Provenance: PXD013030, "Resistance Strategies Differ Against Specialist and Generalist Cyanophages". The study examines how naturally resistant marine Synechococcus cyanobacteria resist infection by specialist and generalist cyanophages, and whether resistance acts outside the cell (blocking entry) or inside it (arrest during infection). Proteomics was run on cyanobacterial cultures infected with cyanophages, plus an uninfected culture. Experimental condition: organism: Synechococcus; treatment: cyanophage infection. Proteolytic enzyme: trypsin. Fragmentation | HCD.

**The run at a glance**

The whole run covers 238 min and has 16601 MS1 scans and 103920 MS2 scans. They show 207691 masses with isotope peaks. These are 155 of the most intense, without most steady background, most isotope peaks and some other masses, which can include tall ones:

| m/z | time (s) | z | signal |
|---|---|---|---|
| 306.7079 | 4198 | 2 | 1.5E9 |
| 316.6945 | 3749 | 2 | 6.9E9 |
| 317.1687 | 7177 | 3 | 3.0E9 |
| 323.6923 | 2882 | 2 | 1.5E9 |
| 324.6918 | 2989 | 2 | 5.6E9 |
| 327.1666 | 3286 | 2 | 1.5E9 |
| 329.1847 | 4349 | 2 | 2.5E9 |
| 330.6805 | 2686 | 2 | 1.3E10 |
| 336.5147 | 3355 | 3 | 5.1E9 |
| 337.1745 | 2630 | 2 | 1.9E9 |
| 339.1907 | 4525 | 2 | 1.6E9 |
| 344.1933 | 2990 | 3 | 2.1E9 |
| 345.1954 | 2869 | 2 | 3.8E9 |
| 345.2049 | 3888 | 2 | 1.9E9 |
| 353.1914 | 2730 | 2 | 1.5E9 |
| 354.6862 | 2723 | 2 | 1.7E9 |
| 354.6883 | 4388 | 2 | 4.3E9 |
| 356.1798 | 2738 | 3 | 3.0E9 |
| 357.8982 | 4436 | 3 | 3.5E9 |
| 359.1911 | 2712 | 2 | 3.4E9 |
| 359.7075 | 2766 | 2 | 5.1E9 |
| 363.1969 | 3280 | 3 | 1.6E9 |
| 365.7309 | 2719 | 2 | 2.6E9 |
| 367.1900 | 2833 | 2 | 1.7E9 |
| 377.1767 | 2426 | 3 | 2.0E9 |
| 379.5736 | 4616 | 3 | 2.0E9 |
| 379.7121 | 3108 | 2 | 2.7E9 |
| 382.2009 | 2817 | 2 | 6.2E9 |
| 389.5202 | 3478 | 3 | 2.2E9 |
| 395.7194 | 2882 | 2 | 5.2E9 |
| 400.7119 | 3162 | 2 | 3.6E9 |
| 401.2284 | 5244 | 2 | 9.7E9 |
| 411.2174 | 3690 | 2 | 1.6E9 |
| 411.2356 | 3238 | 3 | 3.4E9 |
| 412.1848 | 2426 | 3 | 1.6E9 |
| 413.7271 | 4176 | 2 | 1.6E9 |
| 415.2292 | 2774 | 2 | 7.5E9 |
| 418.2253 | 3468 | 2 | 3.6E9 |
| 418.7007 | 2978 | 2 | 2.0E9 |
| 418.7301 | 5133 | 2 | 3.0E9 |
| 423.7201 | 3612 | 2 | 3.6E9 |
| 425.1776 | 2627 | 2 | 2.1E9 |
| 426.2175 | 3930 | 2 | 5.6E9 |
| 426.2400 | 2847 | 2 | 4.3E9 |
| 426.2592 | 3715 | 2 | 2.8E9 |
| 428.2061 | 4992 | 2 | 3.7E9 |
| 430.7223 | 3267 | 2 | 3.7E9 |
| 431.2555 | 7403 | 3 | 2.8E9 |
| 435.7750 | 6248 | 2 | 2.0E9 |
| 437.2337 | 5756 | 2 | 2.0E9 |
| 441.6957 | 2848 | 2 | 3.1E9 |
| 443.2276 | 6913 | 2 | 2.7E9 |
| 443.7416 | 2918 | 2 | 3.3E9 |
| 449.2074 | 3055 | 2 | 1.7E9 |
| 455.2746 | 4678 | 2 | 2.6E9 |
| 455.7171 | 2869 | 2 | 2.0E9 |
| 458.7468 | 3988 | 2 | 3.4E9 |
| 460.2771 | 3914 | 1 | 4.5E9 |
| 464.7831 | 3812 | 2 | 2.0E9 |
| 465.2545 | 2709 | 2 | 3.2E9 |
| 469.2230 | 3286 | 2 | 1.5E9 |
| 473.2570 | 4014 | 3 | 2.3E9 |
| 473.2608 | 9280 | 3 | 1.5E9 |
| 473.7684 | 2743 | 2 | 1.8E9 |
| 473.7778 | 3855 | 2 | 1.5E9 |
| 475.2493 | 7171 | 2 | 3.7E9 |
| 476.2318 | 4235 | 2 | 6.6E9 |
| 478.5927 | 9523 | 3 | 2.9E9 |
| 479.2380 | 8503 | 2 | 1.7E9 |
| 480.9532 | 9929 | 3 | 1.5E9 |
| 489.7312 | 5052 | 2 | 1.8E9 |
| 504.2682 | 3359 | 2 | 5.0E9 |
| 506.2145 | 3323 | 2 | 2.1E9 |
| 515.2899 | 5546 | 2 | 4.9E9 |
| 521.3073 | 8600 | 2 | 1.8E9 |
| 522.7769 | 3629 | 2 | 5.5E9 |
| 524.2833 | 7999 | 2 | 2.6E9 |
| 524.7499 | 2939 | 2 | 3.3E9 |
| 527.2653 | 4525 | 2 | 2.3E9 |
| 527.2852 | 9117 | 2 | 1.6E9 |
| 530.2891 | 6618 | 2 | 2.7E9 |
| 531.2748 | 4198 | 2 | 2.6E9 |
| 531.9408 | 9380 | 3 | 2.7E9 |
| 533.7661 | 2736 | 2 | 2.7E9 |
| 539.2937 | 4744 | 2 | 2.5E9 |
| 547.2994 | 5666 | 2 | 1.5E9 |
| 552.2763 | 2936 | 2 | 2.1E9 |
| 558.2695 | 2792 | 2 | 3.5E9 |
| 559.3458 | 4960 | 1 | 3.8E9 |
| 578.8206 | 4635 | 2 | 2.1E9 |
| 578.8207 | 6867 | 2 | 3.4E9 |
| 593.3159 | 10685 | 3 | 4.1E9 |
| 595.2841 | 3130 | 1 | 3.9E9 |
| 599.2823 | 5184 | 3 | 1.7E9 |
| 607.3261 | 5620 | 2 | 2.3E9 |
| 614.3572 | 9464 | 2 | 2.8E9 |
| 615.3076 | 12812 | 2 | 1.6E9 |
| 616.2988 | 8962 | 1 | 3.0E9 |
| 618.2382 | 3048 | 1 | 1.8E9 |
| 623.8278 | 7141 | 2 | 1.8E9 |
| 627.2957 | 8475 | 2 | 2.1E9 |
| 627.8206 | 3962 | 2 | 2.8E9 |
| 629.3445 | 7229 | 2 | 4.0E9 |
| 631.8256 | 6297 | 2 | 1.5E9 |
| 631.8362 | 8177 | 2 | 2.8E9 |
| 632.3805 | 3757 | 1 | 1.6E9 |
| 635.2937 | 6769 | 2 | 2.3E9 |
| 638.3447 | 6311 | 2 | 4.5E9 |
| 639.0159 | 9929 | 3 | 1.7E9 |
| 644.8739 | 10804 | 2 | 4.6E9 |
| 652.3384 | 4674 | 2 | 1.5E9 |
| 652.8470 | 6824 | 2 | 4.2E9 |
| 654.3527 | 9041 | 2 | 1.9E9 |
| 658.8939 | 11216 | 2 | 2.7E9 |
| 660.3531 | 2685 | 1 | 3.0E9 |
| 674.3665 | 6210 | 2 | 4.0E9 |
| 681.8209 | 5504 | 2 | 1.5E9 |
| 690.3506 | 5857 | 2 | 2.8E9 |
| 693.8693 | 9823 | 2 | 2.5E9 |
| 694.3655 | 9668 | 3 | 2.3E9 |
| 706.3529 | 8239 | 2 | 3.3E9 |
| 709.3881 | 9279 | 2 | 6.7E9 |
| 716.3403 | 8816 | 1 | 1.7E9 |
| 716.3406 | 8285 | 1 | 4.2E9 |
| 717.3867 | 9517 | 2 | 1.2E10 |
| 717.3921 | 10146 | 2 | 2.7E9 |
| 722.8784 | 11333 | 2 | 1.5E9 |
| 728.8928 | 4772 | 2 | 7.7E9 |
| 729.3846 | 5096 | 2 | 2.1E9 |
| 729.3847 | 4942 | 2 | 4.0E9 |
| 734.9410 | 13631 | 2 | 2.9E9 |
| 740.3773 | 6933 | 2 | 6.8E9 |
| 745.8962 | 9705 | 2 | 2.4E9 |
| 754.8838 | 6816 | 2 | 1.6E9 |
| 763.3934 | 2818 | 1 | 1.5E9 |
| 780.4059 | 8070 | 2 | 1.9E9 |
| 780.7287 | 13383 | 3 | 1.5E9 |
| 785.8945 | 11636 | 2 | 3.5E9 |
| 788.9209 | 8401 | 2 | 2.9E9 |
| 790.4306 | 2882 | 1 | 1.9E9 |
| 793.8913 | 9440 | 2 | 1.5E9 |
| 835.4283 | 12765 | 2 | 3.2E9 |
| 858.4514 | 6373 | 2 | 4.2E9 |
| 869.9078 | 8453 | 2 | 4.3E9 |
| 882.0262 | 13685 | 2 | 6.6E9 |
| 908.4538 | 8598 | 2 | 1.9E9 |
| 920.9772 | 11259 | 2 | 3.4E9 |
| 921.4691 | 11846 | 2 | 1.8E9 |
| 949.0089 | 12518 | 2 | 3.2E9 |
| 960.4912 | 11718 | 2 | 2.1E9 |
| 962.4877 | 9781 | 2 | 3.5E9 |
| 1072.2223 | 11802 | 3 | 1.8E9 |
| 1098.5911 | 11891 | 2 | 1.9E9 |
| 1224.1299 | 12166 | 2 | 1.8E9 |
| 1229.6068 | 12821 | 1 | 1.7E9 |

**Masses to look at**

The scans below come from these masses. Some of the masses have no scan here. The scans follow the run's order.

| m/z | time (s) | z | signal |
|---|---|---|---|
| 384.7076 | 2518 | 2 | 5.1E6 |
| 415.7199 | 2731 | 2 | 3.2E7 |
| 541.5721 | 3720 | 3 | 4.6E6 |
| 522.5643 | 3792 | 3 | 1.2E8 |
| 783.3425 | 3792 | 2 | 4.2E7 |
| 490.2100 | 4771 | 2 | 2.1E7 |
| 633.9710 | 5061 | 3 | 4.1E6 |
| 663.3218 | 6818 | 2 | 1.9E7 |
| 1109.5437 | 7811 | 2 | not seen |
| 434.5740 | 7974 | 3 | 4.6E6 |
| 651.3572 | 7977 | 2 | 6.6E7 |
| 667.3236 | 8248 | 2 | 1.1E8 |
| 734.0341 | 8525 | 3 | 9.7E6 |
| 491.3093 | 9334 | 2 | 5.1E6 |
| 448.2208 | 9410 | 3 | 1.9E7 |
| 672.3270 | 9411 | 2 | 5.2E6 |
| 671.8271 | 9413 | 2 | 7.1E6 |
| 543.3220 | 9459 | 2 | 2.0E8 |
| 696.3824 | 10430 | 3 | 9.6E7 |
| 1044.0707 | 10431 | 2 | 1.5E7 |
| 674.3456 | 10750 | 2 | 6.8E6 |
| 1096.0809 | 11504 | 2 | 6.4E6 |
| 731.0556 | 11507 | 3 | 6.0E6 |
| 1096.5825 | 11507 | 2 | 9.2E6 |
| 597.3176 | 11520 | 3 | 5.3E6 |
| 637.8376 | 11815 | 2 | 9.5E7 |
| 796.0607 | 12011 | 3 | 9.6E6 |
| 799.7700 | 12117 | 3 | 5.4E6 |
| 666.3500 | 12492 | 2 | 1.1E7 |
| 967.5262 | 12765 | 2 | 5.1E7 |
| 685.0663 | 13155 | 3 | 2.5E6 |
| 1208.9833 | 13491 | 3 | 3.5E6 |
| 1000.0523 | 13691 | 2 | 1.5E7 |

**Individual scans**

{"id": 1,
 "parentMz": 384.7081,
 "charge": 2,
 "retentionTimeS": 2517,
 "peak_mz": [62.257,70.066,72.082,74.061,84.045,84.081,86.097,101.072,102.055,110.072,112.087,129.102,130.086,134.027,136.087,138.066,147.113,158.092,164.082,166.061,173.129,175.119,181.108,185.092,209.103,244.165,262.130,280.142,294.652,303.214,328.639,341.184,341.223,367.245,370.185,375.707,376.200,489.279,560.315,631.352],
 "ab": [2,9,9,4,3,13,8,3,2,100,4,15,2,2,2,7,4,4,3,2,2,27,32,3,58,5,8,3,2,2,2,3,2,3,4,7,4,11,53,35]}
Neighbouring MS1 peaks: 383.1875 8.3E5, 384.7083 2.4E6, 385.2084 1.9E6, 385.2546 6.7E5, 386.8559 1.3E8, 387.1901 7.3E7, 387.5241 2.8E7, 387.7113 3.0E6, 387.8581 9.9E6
Peptide call: HAAGASVR [95%]
Annotation: 175.12 = y1 | 489.28 = y5 | 560.32 = y6 | 631.35 = y7 | 209.10 = b2 | 280.14 = b3 | 158.09 = y1-NH3 | 262.13 = b3-H2O | 181.11 = a2 | 375.71 = precursor-H2O 2+ | 376.20 = precursor-NH3 2+ | 72.08 = immonium V | 110.07 = immonium H | 112.09 = immonium R-NH3

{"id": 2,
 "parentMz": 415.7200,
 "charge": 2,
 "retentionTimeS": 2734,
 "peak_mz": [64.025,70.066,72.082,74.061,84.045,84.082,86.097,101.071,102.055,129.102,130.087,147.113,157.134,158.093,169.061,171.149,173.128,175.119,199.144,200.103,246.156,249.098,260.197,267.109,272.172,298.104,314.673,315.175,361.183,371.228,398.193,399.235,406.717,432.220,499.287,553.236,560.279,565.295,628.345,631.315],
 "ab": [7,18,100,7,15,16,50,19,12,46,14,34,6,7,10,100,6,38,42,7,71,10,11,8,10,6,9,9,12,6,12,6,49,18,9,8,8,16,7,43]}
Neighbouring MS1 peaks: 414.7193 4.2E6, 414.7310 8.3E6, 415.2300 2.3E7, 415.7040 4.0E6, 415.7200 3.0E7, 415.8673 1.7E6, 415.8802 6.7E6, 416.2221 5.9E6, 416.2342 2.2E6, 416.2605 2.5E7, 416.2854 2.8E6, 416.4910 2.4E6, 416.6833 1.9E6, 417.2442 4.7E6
Peptide call: QGEQQLK [90%]
Annotation: 147.11 = y1 | 260.20 = y2 | 129.10 = y1-H2O | 130.09 = y1-NH3 | 371.23 = y3-NH3 | 499.29 = y4-NH3 | 314.67 = y5-NH3 2+ | 169.06 = b2-NH3 | 298.10 = b3-NH3 | 553.24 = b5-H2O | 101.07 = a1 | 158.09 = a2 | 406.72 = precursor-H2O 2+ | 84.05 = immonium E-H2O | 84.08 = immonium K-NH3 | 86.10 = immonium L/I | 102.06 = immonium E
Likely also present: VVAQADAR, 2+, precursor 415.23. Ions: 175.12 = y1 | 199.14 = b2 | 246.16 = y2 | 361.18 = y3 | 432.22 = y4 | 560.28 = y5 | 631.32 = y6

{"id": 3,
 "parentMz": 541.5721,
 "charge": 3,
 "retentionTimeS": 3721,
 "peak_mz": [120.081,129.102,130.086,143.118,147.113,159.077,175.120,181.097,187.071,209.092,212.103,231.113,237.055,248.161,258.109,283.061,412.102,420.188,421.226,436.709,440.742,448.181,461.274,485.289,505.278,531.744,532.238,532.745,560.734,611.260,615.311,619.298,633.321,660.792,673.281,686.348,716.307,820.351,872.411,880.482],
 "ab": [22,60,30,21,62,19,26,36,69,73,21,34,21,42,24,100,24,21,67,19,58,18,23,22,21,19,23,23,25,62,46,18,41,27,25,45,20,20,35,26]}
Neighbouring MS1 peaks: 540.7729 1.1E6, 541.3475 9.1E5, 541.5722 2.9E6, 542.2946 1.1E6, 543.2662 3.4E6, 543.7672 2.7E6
Peptide call: SSQVTGNEFGSC(cam)H(cam)R [40%] or other [60%]
Annotation: 175.12 = y1 | 673.28 = y5 | 820.35 = y6 | 560.73 = y9 2+ | 611.26 = y10 2+ | 660.79 = y11 2+ | 716.31 = y12-NH3 2+ | 120.08 = immonium F

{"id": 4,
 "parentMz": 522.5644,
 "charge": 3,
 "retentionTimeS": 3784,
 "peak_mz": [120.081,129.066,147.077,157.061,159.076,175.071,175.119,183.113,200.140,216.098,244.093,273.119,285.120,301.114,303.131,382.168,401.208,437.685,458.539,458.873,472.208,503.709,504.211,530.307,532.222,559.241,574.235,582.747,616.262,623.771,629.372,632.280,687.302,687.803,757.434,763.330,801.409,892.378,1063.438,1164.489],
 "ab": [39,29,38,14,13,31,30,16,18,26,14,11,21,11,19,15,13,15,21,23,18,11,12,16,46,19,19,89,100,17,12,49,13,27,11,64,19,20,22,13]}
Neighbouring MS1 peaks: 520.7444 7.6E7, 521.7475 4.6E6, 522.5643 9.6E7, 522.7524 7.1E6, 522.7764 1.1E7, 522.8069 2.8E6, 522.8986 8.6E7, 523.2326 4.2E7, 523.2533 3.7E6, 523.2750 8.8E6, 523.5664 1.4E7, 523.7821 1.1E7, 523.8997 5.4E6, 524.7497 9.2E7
Peptide call: SSQVTGNEFGSC(cam)HR [99%]
Annotation: 175.12 = y1 | 472.21 = y3 | 559.24 = y4 | 616.26 = y5 | 763.33 = y6 | 382.17 = y6 2+ | 892.38 = y7 | 503.71 = y8 2+ | 1063.44 = y9 | 532.22 = y9 2+ | 1164.49 = y10 | 582.75 = y10 2+ | 632.28 = y11 2+ | 175.07 = b2 | 303.13 = b3 | 437.69 = y7-H2O 2+ | 574.24 = y10-NH3 2+ | 623.77 = y11-NH3 2+ | 687.30 = y12-H2O 2+ | 687.80 = y12-NH3 2+ | 157.06 = b2-H2O | 285.12 = b3-H2O | 147.08 = a2 | 159.08 = internal TG | 216.10 = internal SQ | 244.09 = internal NE | 273.12 = internal TGN | 301.11 = internal GNE | 120.08 = immonium F | 504.21 = y8 2+ isotope

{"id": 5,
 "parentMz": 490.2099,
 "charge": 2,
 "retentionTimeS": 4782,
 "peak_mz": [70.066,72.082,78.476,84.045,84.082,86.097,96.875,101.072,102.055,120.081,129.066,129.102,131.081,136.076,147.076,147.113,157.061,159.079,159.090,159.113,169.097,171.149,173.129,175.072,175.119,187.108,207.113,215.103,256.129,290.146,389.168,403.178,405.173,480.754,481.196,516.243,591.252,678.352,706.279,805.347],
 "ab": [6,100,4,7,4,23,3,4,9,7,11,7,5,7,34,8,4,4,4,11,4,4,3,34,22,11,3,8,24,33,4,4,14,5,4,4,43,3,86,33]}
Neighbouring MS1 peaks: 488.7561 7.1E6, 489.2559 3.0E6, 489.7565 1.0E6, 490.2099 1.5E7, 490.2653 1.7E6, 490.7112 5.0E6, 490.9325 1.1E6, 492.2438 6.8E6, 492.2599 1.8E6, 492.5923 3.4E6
Peptide call: SSVDWDDR [99%]
Annotation: 175.12 = y1 | 290.15 = y2 | 405.17 = y3 | 591.25 = y4 | 706.28 = y5 | 805.35 = y6 | 403.18 = y6 2+ | 175.07 = b2 | 389.17 = b4 | 157.06 = b2-H2O | 256.13 = b3-H2O | 147.08 = a2 | 159.11 = internal SV-CO | 169.10 = internal SV-H2O | 187.11 = internal SV | 215.10 = internal VD | 72.08 = immonium V | 159.09 = immonium W

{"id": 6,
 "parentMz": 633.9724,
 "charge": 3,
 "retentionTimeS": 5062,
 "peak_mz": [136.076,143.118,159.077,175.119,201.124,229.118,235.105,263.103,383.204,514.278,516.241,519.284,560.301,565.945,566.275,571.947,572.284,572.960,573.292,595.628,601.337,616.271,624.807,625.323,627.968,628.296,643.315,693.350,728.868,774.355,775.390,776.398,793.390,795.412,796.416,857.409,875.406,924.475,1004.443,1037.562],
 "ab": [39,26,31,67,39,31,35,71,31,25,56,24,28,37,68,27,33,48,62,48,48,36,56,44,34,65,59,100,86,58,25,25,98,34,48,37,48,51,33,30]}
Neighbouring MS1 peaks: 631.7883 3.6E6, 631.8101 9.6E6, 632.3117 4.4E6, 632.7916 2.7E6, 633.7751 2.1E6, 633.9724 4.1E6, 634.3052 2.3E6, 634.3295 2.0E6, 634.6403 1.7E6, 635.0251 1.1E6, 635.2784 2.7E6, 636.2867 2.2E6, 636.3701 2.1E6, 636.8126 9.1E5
Peptide call: N(deam)AQEAHEAIRPSGESFR [70%] or NAQEAHEAIRPSGESFR isolated at M+1 [15%] or other [15%]
The 1 Da shift has two readings: isotope or deamidation.
Annotation (top candidate): 175.12 = y1 | 560.30 = y10 2+ | 693.35 = y12 2+ | 728.87 = y13 2+ | 793.39 = y14 2+ | 571.95 = y15 3+ | 595.63 = y16 3+ | 159.08 = a2 | 627.97 = precursor-H2O 3+ | 628.30 = precursor-NH3 3+ | 572.28 = y15 3+ isotope

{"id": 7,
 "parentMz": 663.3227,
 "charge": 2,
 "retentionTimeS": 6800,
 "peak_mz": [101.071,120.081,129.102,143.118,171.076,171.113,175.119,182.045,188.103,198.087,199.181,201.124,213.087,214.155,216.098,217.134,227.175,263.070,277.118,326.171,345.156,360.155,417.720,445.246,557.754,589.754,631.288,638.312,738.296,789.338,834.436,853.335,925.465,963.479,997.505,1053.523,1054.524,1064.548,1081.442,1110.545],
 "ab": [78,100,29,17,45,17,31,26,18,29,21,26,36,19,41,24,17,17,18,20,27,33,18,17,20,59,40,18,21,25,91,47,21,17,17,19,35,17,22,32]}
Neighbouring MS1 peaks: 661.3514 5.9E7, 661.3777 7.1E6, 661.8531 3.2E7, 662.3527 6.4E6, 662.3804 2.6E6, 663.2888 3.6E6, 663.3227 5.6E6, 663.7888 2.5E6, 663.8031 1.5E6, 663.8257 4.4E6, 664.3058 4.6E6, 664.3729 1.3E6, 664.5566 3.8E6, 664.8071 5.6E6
Peptide call: (cam)-ASFEPVAYDAAK [30%] or other [70%]
Annotation: 638.31 = y6 | 834.44 = y8 | 417.72 = y8 2+ | 963.48 = y9 | 1110.55 = y10 | 216.10 = b2 | 129.10 = y1-H2O | 201.12 = y2-NH3 | 198.09 = b2-H2O | 345.16 = b3-H2O | 101.07 = a1 | 188.10 = a2 | 143.12 = internal VA-CO | 171.11 = internal VA | 277.12 = internal FE | 326.17 = internal EPV | 120.08 = immonium F

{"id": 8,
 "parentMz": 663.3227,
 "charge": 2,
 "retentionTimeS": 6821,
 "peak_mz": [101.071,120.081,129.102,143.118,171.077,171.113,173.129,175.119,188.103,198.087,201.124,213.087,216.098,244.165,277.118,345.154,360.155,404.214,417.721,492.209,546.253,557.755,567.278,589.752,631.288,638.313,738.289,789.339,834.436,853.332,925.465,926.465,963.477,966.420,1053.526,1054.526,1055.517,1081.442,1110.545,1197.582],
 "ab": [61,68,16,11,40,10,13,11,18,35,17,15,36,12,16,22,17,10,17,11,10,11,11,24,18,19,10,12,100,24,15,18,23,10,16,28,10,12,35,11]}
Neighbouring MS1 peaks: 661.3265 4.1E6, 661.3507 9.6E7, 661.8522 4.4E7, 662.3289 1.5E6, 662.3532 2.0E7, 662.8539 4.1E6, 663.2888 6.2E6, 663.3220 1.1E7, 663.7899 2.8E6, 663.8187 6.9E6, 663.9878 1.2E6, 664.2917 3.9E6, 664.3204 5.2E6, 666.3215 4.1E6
Peptide call: (cam)-ASFEPVAYDAAK [75%] or other [25%]
Annotation: 404.21 = y4 | 567.28 = y5 | 638.31 = y6 | 834.44 = y8 | 417.72 = y8 2+ | 963.48 = y9 | 1110.55 = y10 | 1197.58 = y11 | 216.10 = b2 | 492.21 = b4 | 129.10 = y1-H2O | 201.12 = y2-NH3 | 198.09 = b2-H2O | 345.15 = b3-H2O | 101.07 = a1 | 188.10 = a2 | 143.12 = internal VA-CO | 171.11 = internal VA | 277.12 = internal FE | 546.25 = internal PVAYD | 120.08 = immonium F

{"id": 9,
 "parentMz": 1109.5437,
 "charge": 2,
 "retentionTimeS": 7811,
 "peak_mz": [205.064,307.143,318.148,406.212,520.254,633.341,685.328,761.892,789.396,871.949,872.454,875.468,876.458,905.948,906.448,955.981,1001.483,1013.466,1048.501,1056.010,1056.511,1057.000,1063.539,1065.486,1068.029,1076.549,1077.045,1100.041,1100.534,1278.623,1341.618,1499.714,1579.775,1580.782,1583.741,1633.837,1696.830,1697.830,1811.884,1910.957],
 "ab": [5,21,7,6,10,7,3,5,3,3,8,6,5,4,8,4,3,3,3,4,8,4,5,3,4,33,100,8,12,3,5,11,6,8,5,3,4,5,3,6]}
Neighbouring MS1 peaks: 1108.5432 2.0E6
Peptide call: GM(ox)IIGENNRPQDLEINVC(cam)K isolated at M+2 [90%]
Annotation: 307.14 = y2 | 406.21 = y3 | 520.25 = y4 | 633.34 = y5 | 875.47 = y7 | 205.06 = b2 | 318.15 = b3 | 1001.48 = b9 | 1341.62 = b12 | 1583.74 = b14 | 1696.83 = b15 | 905.95 = b16 2+ | 1100.53 = y9-H2O | 1076.55 = precursor-CH4SO 2+ | 906.45 = b16 2+ isotope | 1077.05 = precursor-CH4SO 2+ isotope | 1697.83 = b15 isotope

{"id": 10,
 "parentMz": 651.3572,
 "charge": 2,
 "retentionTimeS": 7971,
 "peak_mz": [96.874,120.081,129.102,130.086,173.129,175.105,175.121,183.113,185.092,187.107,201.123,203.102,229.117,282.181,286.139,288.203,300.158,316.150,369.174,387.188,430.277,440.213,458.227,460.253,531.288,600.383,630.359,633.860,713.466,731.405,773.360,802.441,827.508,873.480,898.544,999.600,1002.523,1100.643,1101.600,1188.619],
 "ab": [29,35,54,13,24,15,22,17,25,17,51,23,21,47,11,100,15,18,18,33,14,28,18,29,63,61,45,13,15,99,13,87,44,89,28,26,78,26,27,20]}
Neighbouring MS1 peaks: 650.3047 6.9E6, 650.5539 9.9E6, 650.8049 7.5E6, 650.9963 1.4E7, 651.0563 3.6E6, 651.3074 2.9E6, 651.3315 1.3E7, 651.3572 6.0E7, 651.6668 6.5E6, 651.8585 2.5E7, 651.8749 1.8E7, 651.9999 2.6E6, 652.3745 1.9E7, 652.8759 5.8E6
Peptide call: ISVEAATVAGDIR [99%]
Annotation: 175.12 = y1 | 288.20 = y2 | 460.25 = y4 | 531.29 = y5 | 630.36 = y6 | 731.41 = y7 | 802.44 = y8 | 873.48 = y9 | 1002.52 = y10 | 1101.60 = y11 | 1188.62 = y12 | 201.12 = b2 | 183.11 = b2-H2O | 282.18 = b3-H2O | 173.13 = a2 | 187.11 = internal SV | 229.12 = internal VE | 286.14 = internal GDI | 300.16 = internal VEA | 316.15 = internal SVE | 387.19 = internal SVEA
Likely also present: TTTTANLGIALAR, 2+, precursor 651.87. Ions: 203.10 = b2 | 430.28 = y4 | 600.38 = y6 | 713.47 = y7 | 827.51 = y8 | 898.54 = y9 | 999.60 = y10 | 1100.64 = y11

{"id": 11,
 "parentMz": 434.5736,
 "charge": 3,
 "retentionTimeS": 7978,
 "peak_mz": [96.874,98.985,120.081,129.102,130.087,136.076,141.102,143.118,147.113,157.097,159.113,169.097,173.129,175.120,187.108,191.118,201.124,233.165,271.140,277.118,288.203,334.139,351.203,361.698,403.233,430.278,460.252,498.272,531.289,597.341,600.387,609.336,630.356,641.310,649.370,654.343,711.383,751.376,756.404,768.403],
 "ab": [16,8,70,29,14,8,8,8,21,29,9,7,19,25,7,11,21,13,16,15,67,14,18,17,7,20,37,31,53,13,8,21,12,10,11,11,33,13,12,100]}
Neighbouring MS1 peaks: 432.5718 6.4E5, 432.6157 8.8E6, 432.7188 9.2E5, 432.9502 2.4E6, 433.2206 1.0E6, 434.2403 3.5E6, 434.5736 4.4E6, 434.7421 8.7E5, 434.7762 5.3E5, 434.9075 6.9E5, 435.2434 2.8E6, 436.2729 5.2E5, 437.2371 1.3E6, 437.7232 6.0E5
Same neutral mass as scan 10, at another charge and at about the same time. The peaks in common include that scan's b2, y1, y2, y4, y5 and y6.
Peptide call: ISVEAATVAGDIR [99%]
Annotation: 175.12 = y1 | 288.20 = y2 | 403.23 = y3 | 460.25 = y4 | 531.29 = y5 | 630.36 = y6 | 201.12 = b2 | 654.34 = b7-H2O | 173.13 = a2

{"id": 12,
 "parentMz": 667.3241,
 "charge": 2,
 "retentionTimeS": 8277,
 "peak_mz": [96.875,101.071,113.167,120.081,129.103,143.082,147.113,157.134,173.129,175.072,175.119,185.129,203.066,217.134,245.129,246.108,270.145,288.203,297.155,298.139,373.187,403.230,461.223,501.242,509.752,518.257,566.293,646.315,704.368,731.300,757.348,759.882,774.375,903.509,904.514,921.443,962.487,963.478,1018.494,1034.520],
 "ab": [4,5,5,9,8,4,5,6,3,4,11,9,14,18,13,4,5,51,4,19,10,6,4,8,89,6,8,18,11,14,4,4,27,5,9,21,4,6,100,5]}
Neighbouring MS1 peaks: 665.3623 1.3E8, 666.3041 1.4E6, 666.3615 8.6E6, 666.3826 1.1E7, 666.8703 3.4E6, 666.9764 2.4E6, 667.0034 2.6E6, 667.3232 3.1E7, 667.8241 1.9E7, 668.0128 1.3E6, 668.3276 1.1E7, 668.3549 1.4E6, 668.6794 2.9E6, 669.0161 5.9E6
Peptide call: DSLPFQQDDIR [99%]
Annotation: 175.12 = y1 | 288.20 = y2 | 403.23 = y3 | 518.26 = y4 | 646.32 = y5 | 774.38 = y6 | 921.44 = y7 | 461.22 = y7 2+ | 1018.49 = y8 | 509.75 = y8 2+ | 566.29 = y9 2+ | 203.07 = b2 | 757.35 = y6-NH3 | 501.24 = y8-NH3 2+ | 298.14 = b3-H2O | 175.07 = a2 | 217.13 = internal PF-CO | 245.13 = internal PF | 373.19 = internal PFQ | 731.30 = internal PFQQDD | 101.07 = immonium Q | 120.08 = immonium F

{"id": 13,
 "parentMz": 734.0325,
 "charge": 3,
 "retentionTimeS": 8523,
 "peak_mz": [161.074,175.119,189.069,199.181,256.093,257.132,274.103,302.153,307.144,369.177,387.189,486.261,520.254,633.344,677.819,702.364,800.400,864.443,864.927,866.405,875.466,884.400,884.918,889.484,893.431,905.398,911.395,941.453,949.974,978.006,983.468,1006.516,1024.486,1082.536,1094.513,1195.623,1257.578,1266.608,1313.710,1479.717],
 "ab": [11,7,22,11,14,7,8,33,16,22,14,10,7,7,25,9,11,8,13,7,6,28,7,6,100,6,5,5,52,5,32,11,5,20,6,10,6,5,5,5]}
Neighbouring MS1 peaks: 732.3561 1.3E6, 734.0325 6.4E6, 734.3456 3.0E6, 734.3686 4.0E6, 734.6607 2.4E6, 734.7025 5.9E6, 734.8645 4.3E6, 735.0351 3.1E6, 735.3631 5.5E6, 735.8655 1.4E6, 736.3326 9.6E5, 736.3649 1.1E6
Peptide call: GMIIGENNRPQDLEINVC(cam)K [99%]
Annotation: 307.14 = y2 | 520.25 = y4 | 633.34 = y5 | 875.47 = y7 | 800.40 = y13 2+ | 864.93 = y14 2+ | 893.43 = y15 2+ | 949.97 = y16 2+ | 1006.52 = y17 2+ | 189.07 = b2 | 302.15 = b3 | 1082.54 = b10 | 884.92 = y15-NH3 2+ | 941.45 = y16-NH3 2+ | 161.07 = a2

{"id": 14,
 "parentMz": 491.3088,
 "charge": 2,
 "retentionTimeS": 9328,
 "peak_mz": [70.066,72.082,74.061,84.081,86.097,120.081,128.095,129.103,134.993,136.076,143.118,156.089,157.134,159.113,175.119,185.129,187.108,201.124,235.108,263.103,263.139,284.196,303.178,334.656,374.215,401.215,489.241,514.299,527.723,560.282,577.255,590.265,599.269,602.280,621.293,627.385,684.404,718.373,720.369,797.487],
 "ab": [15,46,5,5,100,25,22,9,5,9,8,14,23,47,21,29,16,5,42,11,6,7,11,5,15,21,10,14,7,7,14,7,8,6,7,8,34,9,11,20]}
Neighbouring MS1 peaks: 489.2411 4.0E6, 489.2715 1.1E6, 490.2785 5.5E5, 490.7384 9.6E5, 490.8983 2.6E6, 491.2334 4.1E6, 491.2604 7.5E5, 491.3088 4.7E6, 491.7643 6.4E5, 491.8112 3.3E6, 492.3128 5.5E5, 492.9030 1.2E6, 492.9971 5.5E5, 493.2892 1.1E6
Peptide call: LALGLLPER [99%]
Annotation: 175.12 = y1 | 401.22 = y3 | 514.30 = y4 | 627.39 = y5 | 684.40 = y6 | 797.49 = y7 | 185.13 = b2 | 157.13 = a2 | 284.20 = internal LGL | 70.07 = immonium P | 86.10 = immonium L/I

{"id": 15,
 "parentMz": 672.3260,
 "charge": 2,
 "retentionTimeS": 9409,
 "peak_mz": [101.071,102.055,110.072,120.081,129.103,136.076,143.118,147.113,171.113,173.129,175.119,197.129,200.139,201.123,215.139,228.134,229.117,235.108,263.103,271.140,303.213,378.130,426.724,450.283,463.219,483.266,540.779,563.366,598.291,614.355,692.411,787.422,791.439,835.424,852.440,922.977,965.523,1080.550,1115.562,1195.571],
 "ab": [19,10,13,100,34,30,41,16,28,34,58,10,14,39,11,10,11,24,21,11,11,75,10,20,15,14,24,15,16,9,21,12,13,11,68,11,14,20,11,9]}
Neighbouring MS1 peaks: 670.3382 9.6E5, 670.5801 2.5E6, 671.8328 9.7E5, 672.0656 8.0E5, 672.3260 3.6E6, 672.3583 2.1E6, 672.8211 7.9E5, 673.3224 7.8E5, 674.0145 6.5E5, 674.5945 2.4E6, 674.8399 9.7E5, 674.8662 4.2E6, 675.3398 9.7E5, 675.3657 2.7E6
Peptide call: FDDIC(cam)EIFKR isolated at M+1 [99%]
Annotation: 175.12 = y1 | 303.21 = y2 | 450.28 = y3 | 563.37 = y4 | 692.41 = y5 | 852.44 = y6 | 426.72 = y6 2+ | 965.52 = y7 | 483.27 = y7 2+ | 1080.55 = y8 | 540.78 = y8 2+ | 1195.57 = y9 | 598.29 = y9 2+ | 263.10 = b2 | 378.13 = b3 | 235.11 = a2 | 201.12 = internal DI-CO | 229.12 = internal DI | 102.06 = immonium E | 120.08 = immonium F

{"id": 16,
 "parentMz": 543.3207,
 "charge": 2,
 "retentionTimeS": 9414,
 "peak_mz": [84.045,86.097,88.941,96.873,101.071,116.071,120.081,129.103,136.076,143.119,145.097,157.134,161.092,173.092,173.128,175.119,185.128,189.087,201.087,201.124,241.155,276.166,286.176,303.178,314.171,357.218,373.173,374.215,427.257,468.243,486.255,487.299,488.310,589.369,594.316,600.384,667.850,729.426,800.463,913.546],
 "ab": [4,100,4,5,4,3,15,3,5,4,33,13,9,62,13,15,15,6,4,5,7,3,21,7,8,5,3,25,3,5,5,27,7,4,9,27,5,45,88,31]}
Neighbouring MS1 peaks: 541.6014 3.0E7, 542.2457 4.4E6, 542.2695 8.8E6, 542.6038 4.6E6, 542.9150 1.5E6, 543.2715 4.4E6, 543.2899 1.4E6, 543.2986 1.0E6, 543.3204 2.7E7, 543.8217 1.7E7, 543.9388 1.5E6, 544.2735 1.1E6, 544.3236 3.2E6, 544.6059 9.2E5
Peptide call: TAIAELLAQR [99%]
Annotation: 175.12 = y1 | 303.18 = y2 | 374.22 = y3 | 487.30 = y4 | 600.38 = y5 | 729.43 = y6 | 800.46 = y7 | 913.55 = y8 | 173.09 = b2 | 286.18 = b3 | 486.26 = b5 | 468.24 = b5-H2O | 145.10 = a2 | 157.13 = internal AI-CO | 185.13 = internal AI | 201.09 = internal AE | 314.17 = internal IAE | 427.26 = internal IAEL | 84.05 = immonium E-H2O | 86.10 = immonium L/I | 101.07 = immonium Q

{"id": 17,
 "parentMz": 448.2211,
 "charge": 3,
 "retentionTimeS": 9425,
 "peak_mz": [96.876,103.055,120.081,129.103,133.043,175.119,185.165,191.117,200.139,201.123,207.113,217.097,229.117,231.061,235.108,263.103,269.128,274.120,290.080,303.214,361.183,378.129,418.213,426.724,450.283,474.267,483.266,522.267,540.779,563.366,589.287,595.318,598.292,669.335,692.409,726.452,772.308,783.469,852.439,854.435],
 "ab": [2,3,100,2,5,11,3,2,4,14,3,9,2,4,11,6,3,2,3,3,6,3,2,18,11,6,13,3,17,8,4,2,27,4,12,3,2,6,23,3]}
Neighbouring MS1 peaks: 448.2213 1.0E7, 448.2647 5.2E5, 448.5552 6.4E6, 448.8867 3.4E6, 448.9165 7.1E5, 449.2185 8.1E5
Peptide call: FDDIC(cam)EIFKR [99%]
Annotation: 175.12 = y1 | 303.21 = y2 | 450.28 = y3 | 563.37 = y4 | 692.41 = y5 | 852.44 = y6 | 426.72 = y6 2+ | 483.27 = y7 2+ | 540.78 = y8 2+ | 598.29 = y9 2+ | 263.10 = b2 | 378.13 = b3 | 418.21 = y6-NH3 2+ | 589.29 = y9-H2O 2+ | 235.11 = a2 | 201.12 = internal DI-CO | 229.12 = internal DI | 231.06 = internal DD | 274.12 = internal IC(cam) | 290.08 = internal C(cam)E | 120.08 = immonium F | 133.04 = immonium C(cam)

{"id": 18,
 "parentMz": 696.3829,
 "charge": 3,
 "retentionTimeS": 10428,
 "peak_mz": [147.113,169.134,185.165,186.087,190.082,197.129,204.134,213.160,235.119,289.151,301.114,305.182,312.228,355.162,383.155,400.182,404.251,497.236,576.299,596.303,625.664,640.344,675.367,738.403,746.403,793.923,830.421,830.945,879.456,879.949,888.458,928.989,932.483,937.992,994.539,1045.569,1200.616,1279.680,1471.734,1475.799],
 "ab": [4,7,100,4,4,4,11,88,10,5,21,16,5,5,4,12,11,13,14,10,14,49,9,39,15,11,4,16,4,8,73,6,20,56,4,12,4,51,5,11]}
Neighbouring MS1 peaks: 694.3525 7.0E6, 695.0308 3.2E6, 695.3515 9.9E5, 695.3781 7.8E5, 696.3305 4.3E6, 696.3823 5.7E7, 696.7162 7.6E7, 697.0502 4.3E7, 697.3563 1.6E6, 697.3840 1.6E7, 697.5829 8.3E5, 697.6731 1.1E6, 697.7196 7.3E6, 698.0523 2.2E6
Peptide call: VLVN(deam)GQPVPHLWAVGDVTGK [99%]
Annotation: 147.11 = y1 | 204.13 = y2 | 305.18 = y3 | 404.25 = y4 | 576.30 = y6 | 675.37 = y7 | 746.40 = y8 | 932.48 = y9 | 1045.57 = y10 | 1279.68 = y12 | 640.34 = y12 2+ | 1475.80 = y14 | 738.40 = y14 2+ | 830.95 = y16 2+ | 888.46 = y17 2+ | 937.99 = y18 2+ | 625.66 = y18 3+ | 994.54 = y19 2+ | 213.16 = b2 | 312.23 = b3 | 793.92 = y15-NH3 2+ | 879.46 = y17-H2O 2+ | 879.95 = y17-NH3 2+ | 928.99 = y18-H2O 2+ | 185.17 = a2 | 169.13 = internal PV-CO | 186.09 = internal GQ | 197.13 = internal PV | 235.12 = internal PH | 301.11 = internal N(deam)GQ | 400.18 = internal VN(deam)GQ

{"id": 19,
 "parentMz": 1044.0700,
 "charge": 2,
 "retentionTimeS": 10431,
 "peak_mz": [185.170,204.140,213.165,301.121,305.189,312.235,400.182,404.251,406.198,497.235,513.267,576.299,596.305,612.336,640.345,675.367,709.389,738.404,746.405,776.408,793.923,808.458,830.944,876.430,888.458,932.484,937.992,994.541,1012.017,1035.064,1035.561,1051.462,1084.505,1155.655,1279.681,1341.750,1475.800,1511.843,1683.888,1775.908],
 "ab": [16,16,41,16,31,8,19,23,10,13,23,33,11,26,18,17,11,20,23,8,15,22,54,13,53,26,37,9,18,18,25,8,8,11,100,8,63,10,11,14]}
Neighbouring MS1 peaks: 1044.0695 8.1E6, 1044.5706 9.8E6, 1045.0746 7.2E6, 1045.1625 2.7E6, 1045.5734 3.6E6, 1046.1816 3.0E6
The same neutral mass as scan 18, in a different charge state and at about the same time. Shared peaks include scan 18's y12, y12 2+, y14, y14 2+, y16 2+, y17 2+, y18 2+ and y19 2+.
Peptide call: VLVN(deam)GQPVPHLWAVGDVTGK [99%]
Annotation: 404.25 = y4 | 576.30 = y6 | 675.37 = y7 | 746.41 = y8 | 932.48 = y9 | 1279.68 = y12 | 640.35 = y12 2+ | 1475.80 = y14 | 738.40 = y14 2+ | 830.94 = y16 2+ | 1775.91 = y17 | 888.46 = y17 2+ | 937.99 = y18 2+ | 994.54 = y19 2+ | 612.34 = b6 | 709.39 = b7 | 808.46 = b8 | 1155.66 = b11 | 1511.84 = b14 | 1683.89 = b16 | 793.92 = y15-NH3 2+ | 1035.06 = precursor-H2O 2+ | 1035.56 = precursor-NH3 2+ | 400.18 = internal VN(deam)GQ

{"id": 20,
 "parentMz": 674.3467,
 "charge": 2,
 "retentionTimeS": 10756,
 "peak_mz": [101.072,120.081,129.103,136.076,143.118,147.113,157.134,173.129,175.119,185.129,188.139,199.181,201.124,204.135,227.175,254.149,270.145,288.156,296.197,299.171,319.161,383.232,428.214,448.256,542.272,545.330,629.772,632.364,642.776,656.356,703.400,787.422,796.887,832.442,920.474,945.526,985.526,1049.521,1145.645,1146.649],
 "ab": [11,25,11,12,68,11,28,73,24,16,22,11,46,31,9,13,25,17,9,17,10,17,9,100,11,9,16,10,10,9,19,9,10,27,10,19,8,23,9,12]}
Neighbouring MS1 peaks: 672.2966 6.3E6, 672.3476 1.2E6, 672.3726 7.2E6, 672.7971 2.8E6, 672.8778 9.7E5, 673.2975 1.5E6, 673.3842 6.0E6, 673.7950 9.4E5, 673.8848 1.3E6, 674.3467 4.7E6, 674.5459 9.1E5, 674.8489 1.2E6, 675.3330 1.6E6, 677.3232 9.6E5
Peptide call: (cam)-LQELM(ox)DLLDGK [75%] or other [25%]
Annotation: 147.11 = y1 | 204.14 = y2 | 319.16 = y3 | 545.33 = y5 | 920.47 = y8 | 1049.52 = y9 | 299.17 = b2 | 428.21 = b3 | 129.10 = y1-H2O | 985.53 = y9-CH4SO | 143.12 = a1 | 101.07 = immonium Q

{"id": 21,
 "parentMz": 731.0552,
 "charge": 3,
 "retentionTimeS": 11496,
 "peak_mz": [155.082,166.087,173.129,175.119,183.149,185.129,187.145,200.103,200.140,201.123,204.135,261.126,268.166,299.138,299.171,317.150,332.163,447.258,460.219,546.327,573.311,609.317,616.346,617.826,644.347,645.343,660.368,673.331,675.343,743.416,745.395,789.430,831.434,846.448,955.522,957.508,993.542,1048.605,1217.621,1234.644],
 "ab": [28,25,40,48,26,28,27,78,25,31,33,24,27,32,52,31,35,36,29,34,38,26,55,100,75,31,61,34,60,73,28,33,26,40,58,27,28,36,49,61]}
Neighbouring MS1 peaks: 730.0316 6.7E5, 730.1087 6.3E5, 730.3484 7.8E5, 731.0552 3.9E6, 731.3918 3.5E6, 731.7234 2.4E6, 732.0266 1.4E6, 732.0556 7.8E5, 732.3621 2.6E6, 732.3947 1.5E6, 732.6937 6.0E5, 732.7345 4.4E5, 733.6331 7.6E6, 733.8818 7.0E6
Peptide call: M(ox)LAQLAVVDPGSFSNVVATAKG [98%]
Annotation: 204.14 = y2 | 447.26 = y5 | 546.33 = y6 | 993.54 = y10 | 1234.64 = y13 | 617.83 = y13 2+ | 675.34 = y14 2+ | 261.13 = b2 | 332.16 = b3 | 460.22 = b4 | 573.31 = b5 | 644.35 = b6 | 743.42 = b7 | 957.51 = b9 | 1217.62 = y13-NH3 | 609.32 = y13-NH3 2+ | 268.17 = b3-CH4SO | 616.35 = a6 | 155.08 = internal PG | 185.13 = internal LA | 200.10 = internal AQ | 200.14 = internal AK

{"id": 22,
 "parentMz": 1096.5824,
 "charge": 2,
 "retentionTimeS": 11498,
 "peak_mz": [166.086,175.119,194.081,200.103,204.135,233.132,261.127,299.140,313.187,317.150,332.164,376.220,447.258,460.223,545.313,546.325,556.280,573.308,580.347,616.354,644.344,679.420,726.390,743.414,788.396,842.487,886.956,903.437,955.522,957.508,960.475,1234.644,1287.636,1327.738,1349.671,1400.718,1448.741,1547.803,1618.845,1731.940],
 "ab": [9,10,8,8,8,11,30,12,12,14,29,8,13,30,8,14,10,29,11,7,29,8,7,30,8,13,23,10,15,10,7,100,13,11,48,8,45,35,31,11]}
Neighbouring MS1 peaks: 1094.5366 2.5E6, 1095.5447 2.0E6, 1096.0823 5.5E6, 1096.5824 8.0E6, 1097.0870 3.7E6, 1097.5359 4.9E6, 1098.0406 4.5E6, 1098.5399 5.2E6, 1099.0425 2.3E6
Peptide call: M(ox)LAQLAVVDPGSFSNVVATAKG isolated at M+1 [99%]
Annotation: 204.14 = y2 | 376.22 = y4 | 447.26 = y5 | 546.33 = y6 | 1234.64 = y13 | 1349.67 = y14 | 1448.74 = y15 | 1547.80 = y16 | 1618.85 = y17 | 1731.94 = y18 | 261.13 = b2 | 332.16 = b3 | 460.22 = b4 | 573.31 = b5 | 644.34 = b6 | 743.41 = b7 | 842.49 = b8 | 957.51 = b9 | 556.28 = b5-NH3 | 580.35 = b6-CH4SO | 726.39 = b7-NH3 | 233.13 = a2 | 545.31 = a5 | 616.35 = a6 | 200.10 = internal AQ | 313.19 = internal LAQ

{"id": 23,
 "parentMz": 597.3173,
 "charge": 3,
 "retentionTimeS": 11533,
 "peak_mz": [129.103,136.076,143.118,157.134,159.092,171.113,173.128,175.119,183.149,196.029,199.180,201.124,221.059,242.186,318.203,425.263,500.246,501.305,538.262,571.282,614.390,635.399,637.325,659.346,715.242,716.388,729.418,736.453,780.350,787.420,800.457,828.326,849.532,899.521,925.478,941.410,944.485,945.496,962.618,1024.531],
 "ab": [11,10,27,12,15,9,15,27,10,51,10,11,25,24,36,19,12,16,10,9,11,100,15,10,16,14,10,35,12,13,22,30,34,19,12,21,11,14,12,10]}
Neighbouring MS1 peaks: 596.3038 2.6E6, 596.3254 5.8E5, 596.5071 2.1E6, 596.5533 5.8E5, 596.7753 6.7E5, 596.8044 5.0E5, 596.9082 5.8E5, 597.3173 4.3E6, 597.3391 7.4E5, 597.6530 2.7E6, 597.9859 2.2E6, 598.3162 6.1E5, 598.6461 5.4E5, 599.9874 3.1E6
Peptide call: M(diox)GFAM(ox)ELILTPIIHR [90%]
Annotation: 175.12 = y1 | 425.26 = y3 | 635.40 = y5 | 318.20 = y5 2+ | 736.45 = y6 | 849.53 = y7 | 962.62 = y8 | 221.06 = b2 | 715.24 = b6 | 828.33 = b7 | 941.41 = b8

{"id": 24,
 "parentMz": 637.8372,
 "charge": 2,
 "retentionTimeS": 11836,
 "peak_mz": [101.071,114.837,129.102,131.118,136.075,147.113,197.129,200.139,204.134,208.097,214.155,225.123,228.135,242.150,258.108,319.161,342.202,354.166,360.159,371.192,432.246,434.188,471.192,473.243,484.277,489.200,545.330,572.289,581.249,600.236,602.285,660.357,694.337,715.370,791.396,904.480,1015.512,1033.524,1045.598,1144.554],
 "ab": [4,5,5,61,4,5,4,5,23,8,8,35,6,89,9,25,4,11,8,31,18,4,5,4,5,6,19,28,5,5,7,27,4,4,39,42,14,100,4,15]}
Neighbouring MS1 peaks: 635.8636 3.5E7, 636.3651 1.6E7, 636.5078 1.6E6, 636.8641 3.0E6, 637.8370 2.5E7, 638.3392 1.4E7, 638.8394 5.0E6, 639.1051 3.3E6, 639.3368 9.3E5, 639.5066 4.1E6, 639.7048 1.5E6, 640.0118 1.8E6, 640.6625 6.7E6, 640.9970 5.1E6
Peptide call: LQELMDLLDGK [99%]
Annotation: 147.11 = y1 | 204.13 = y2 | 319.16 = y3 | 432.25 = y4 | 545.33 = y5 | 660.36 = y6 | 791.40 = y7 | 904.48 = y8 | 1033.52 = y9 | 242.15 = b2 | 371.19 = b3 | 484.28 = b4 | 129.10 = y1-H2O | 1015.51 = y9-H2O | 1144.55 = y10-NH3 | 572.29 = y10-H2O 2+ | 225.12 = b2-NH3 | 354.17 = b3-NH3 | 214.16 = a2 | 258.11 = internal QE | 342.20 = internal DLL | 360.16 = internal LMD | 473.24 = internal LMDL | 489.20 = internal ELMD | 101.07 = immonium Q

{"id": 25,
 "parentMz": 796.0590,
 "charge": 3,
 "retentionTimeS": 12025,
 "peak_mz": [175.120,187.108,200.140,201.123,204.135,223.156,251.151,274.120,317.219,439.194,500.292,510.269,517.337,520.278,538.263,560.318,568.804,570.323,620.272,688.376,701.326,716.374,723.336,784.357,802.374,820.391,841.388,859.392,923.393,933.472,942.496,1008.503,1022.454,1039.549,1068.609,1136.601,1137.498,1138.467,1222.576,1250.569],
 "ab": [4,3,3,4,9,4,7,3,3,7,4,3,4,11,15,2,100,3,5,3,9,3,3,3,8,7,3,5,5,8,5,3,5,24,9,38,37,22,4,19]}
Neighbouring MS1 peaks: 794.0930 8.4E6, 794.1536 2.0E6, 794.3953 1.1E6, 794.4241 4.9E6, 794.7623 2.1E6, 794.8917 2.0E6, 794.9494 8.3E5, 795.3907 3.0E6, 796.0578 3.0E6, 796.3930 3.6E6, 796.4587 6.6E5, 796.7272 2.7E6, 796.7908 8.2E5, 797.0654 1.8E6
Peptide call: VDSHVYTGYDIPPFYDSLIGK [99%]
Annotation: 204.14 = y2 | 317.22 = y3 | 517.34 = y5 | 942.50 = y8 | 1039.55 = y9 | 520.28 = y9 2+ | 1136.60 = y10 | 568.80 = y10 2+ | 439.19 = b4 | 538.26 = b5 | 701.33 = b6 | 802.37 = b7 | 859.39 = b8 | 1022.45 = b9 | 1250.57 = b11 | 784.36 = b7-H2O | 841.39 = b8-H2O | 187.11 = a2 | 510.27 = a5 | 1222.58 = a11 | 201.12 = internal SL | 620.27 = internal PPFYD | 723.34 = internal PFYDSL

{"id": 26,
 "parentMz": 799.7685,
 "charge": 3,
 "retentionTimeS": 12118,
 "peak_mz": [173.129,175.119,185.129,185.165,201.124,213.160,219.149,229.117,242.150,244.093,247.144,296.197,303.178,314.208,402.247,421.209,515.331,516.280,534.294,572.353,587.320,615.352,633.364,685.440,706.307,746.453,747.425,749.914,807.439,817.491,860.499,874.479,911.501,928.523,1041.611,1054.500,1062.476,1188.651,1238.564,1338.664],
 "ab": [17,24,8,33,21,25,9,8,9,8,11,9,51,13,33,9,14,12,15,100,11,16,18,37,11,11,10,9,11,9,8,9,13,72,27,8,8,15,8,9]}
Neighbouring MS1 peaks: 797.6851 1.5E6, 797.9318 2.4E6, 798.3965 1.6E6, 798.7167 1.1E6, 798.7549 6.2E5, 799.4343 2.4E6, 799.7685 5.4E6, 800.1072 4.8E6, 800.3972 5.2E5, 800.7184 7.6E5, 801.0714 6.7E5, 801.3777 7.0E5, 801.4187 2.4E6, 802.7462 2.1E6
Peptide call: no confident match

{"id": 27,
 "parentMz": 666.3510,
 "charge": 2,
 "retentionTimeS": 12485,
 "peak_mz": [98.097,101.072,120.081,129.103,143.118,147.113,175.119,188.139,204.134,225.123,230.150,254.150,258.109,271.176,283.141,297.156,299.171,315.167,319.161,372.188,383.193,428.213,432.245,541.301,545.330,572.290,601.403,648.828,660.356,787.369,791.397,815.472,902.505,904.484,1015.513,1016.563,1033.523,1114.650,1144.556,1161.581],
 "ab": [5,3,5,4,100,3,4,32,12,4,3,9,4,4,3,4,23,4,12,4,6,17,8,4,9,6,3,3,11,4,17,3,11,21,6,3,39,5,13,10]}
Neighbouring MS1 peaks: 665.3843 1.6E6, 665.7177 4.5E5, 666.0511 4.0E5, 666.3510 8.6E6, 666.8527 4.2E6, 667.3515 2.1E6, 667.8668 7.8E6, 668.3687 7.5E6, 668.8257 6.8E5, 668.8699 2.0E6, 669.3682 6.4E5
Relative to scan 24, this peptide measures about 57.03 Da heavier. The peaks in common include scan 24's y2, y3, y4, y5, y6, y7, y8 and y9. Shifted by that mass: that scan's b2 to 299.17, b3 to 428.21, b4 to 541.30.
Peptide call: (cam)-LQELMDLLDGK [85%] or other [15%]
Annotation: 147.11 = y1 | 204.13 = y2 | 319.16 = y3 | 432.25 = y4 | 545.33 = y5 | 660.36 = y6 | 791.40 = y7 | 904.48 = y8 | 1033.52 = y9 | 1161.58 = y10 | 299.17 = b2 | 428.21 = b3 | 541.30 = b4 | 787.37 = b6 | 129.10 = y1-H2O | 1015.51 = y9-H2O | 1144.56 = y10-NH3 | 572.29 = y10-H2O 2+ | 143.12 = a1 | 271.18 = a2 | 258.11 = internal QE | 101.07 = immonium Q

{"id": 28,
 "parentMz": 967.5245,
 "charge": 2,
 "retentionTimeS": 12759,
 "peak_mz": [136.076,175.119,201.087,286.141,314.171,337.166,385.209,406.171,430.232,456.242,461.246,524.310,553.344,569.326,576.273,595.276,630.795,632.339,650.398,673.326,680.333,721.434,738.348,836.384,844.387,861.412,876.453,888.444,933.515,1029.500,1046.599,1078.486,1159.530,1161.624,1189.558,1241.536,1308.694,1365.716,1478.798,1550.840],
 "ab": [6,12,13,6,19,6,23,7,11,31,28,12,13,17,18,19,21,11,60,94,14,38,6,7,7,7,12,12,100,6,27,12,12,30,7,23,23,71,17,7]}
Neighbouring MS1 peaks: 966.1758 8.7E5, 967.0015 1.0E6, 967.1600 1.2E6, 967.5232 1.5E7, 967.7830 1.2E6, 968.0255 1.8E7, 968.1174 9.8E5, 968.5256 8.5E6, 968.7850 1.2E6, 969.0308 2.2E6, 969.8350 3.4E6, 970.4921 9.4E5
Peptide call: AELAALGFDLPDAPPPLAR [99%]
Annotation: 175.12 = y1 | 553.34 = y5 | 650.40 = y6 | 721.43 = y7 | 933.52 = y9 | 1046.60 = y10 | 1161.62 = y11 | 1308.69 = y12 | 1365.72 = y13 | 1478.80 = y14 | 201.09 = b2 | 314.17 = b3 | 385.21 = b4 | 456.24 = b5 | 569.33 = b6 | 888.44 = b9

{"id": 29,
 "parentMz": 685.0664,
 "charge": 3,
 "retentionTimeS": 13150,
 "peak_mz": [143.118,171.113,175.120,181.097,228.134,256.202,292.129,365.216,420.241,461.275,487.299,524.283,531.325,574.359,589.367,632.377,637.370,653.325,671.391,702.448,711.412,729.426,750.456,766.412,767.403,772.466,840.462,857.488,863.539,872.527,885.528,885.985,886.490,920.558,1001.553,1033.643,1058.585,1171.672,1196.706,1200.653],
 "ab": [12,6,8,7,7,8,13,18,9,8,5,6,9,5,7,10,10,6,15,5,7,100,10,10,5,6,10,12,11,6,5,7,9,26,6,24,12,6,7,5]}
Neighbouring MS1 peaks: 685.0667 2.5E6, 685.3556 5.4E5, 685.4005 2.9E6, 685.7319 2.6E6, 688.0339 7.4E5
Peptide call: TTLAHILLGLYQPTSGVLR [99%]
Annotation: 175.12 = y1 | 531.33 = y5 | 632.38 = y6 | 729.43 = y7 | 365.22 = y7 2+ | 857.49 = y8 | 524.28 = b5 | 637.37 = b6 | 750.46 = b7 | 863.54 = b8 | 920.56 = b9 | 1033.64 = b10 | 1196.71 = b11 | 711.41 = b13 2+ | 840.46 = y8-NH3 | 420.24 = y8-H2O 2+ | 143.12 = internal LG-CO | 171.11 = internal LG | 292.13 = internal YQ

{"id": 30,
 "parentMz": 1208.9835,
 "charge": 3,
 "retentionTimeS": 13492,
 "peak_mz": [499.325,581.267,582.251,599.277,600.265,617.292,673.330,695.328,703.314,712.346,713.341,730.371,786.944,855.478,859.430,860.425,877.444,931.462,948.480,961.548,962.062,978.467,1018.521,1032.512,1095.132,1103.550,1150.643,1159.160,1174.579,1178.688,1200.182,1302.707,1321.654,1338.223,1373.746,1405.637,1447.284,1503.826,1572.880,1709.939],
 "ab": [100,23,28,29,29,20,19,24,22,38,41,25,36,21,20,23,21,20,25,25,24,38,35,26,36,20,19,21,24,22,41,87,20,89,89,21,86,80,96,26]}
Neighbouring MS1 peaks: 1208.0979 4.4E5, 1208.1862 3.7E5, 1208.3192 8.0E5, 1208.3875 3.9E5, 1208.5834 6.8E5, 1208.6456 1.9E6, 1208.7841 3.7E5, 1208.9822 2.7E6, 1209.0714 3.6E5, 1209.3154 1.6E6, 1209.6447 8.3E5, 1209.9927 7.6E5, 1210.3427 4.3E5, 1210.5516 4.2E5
Peptide call: GSTANSVLFAAGDDQPAVLVHPPGAAYSAVFLPALAK isolated at M+2 [90%]
Annotation: 499.33 = y5 | 1572.88 = y16 | 786.94 = y16 2+ | 1709.94 = y17 | 855.48 = y17 2+ | 961.55 = y19 2+ | 1095.13 = y22 2+ | 1159.16 = y23 2+ | 1302.71 = y26 2+ | 1338.22 = y27 2+ | 1373.75 = y28 2+ | 1447.28 = y29 2+ | 1503.83 = y30 2+ | 617.29 = b7 | 730.37 = b8 | 877.44 = b9 | 948.48 = b10 | 1150.64 = y23-NH3 2+ | 599.28 = b7-H2O | 600.27 = b7-NH3 | 713.34 = b8-NH3 | 859.43 = b9-H2O | 860.43 = b9-NH3 | 931.46 = b10-NH3

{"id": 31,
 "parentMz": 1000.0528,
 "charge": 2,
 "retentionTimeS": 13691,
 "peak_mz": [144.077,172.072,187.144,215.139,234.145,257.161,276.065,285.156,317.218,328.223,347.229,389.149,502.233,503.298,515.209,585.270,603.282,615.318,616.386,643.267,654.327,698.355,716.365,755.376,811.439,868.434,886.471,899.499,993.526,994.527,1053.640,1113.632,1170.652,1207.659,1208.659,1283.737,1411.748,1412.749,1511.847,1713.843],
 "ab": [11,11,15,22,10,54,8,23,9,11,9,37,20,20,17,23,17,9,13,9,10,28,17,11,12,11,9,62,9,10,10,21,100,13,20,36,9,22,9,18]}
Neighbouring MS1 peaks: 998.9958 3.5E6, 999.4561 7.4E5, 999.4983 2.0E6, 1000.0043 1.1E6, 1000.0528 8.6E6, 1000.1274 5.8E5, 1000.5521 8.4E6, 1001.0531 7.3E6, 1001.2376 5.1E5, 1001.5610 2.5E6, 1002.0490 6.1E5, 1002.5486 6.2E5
Peptide call: TILC(cam)DLLGLTPADIWAVK [99%]
Annotation: 317.22 = y3 | 503.30 = y4 | 616.39 = y5 | 899.50 = y8 | 1113.63 = y10 | 1170.65 = y11 | 1283.74 = y12 | 1511.85 = y14 | 215.14 = b2 | 328.22 = b3 | 603.28 = b5 | 716.37 = b6 | 886.47 = b8 | 585.27 = b5-H2O | 698.36 = b6-H2O | 811.44 = b7-H2O | 187.14 = a2 | 276.07 = internal C(cam)D | 389.15 = internal LC(cam)D | 502.23 = internal ILC(cam)D | 654.33 = internal PADIWA

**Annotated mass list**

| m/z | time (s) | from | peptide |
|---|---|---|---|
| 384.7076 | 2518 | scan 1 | HAAGASVR |
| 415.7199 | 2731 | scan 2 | QGEQQLK |
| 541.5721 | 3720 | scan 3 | SSQVTGNEFGSC(cam)H(cam)R (only a guess) |
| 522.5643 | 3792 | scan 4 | SSQVTGNEFGSC(cam)HR |
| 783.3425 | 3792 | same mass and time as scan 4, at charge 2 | SSQVTGNEFGSC(cam)HR |
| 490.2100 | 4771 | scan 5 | SSVDWDDR |
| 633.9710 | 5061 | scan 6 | N(deam)AQEAHEAIRPSGESFR (uncertain) |
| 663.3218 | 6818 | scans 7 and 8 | (cam)-ASFEPVAYDAAK (uncertain) |
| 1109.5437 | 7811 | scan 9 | GM(ox)IIGENNRPQDLEINVC(cam)K isolated at M+2 |
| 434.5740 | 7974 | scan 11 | ISVEAATVAGDIR |
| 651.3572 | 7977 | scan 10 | ISVEAATVAGDIR |
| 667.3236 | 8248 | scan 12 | DSLPFQQDDIR |
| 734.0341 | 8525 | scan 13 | GMIIGENNRPQDLEINVC(cam)K |
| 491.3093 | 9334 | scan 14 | LALGLLPER |
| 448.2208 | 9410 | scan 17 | FDDIC(cam)EIFKR |
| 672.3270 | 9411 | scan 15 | FDDIC(cam)EIFKR isolated at M+1 |
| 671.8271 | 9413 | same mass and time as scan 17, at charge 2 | FDDIC(cam)EIFKR |
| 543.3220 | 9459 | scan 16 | TAIAELLAQR |
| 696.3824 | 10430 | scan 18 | VLVN(deam)GQPVPHLWAVGDVTGK |
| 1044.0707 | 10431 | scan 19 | VLVN(deam)GQPVPHLWAVGDVTGK |
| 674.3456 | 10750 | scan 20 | (cam)-LQELM(ox)DLLDGK (uncertain) |
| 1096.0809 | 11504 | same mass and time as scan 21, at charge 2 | M(ox)LAQLAVVDPGSFSNVVATAKG |
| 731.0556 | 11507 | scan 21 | M(ox)LAQLAVVDPGSFSNVVATAKG |
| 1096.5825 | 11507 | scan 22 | M(ox)LAQLAVVDPGSFSNVVATAKG isolated at M+1 |
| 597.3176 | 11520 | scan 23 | M(diox)GFAM(ox)ELILTPIIHR |
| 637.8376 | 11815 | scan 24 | LQELMDLLDGK |
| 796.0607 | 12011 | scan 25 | VDSHVYTGYDIPPFYDSLIGK |
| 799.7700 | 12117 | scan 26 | no label |
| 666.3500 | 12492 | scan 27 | (cam)-LQELMDLLDGK |
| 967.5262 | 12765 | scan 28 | AELAALGFDLPDAPPPLAR |
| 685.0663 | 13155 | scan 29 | TTLAHILLGLYQPTSGVLR |
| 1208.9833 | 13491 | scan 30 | GSTANSVLFAAGDDQPAVLVHPPGAAYSAVFLPALAK isolated at M+2 |
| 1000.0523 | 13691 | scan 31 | TILC(cam)DLLGLTPADIWAVK |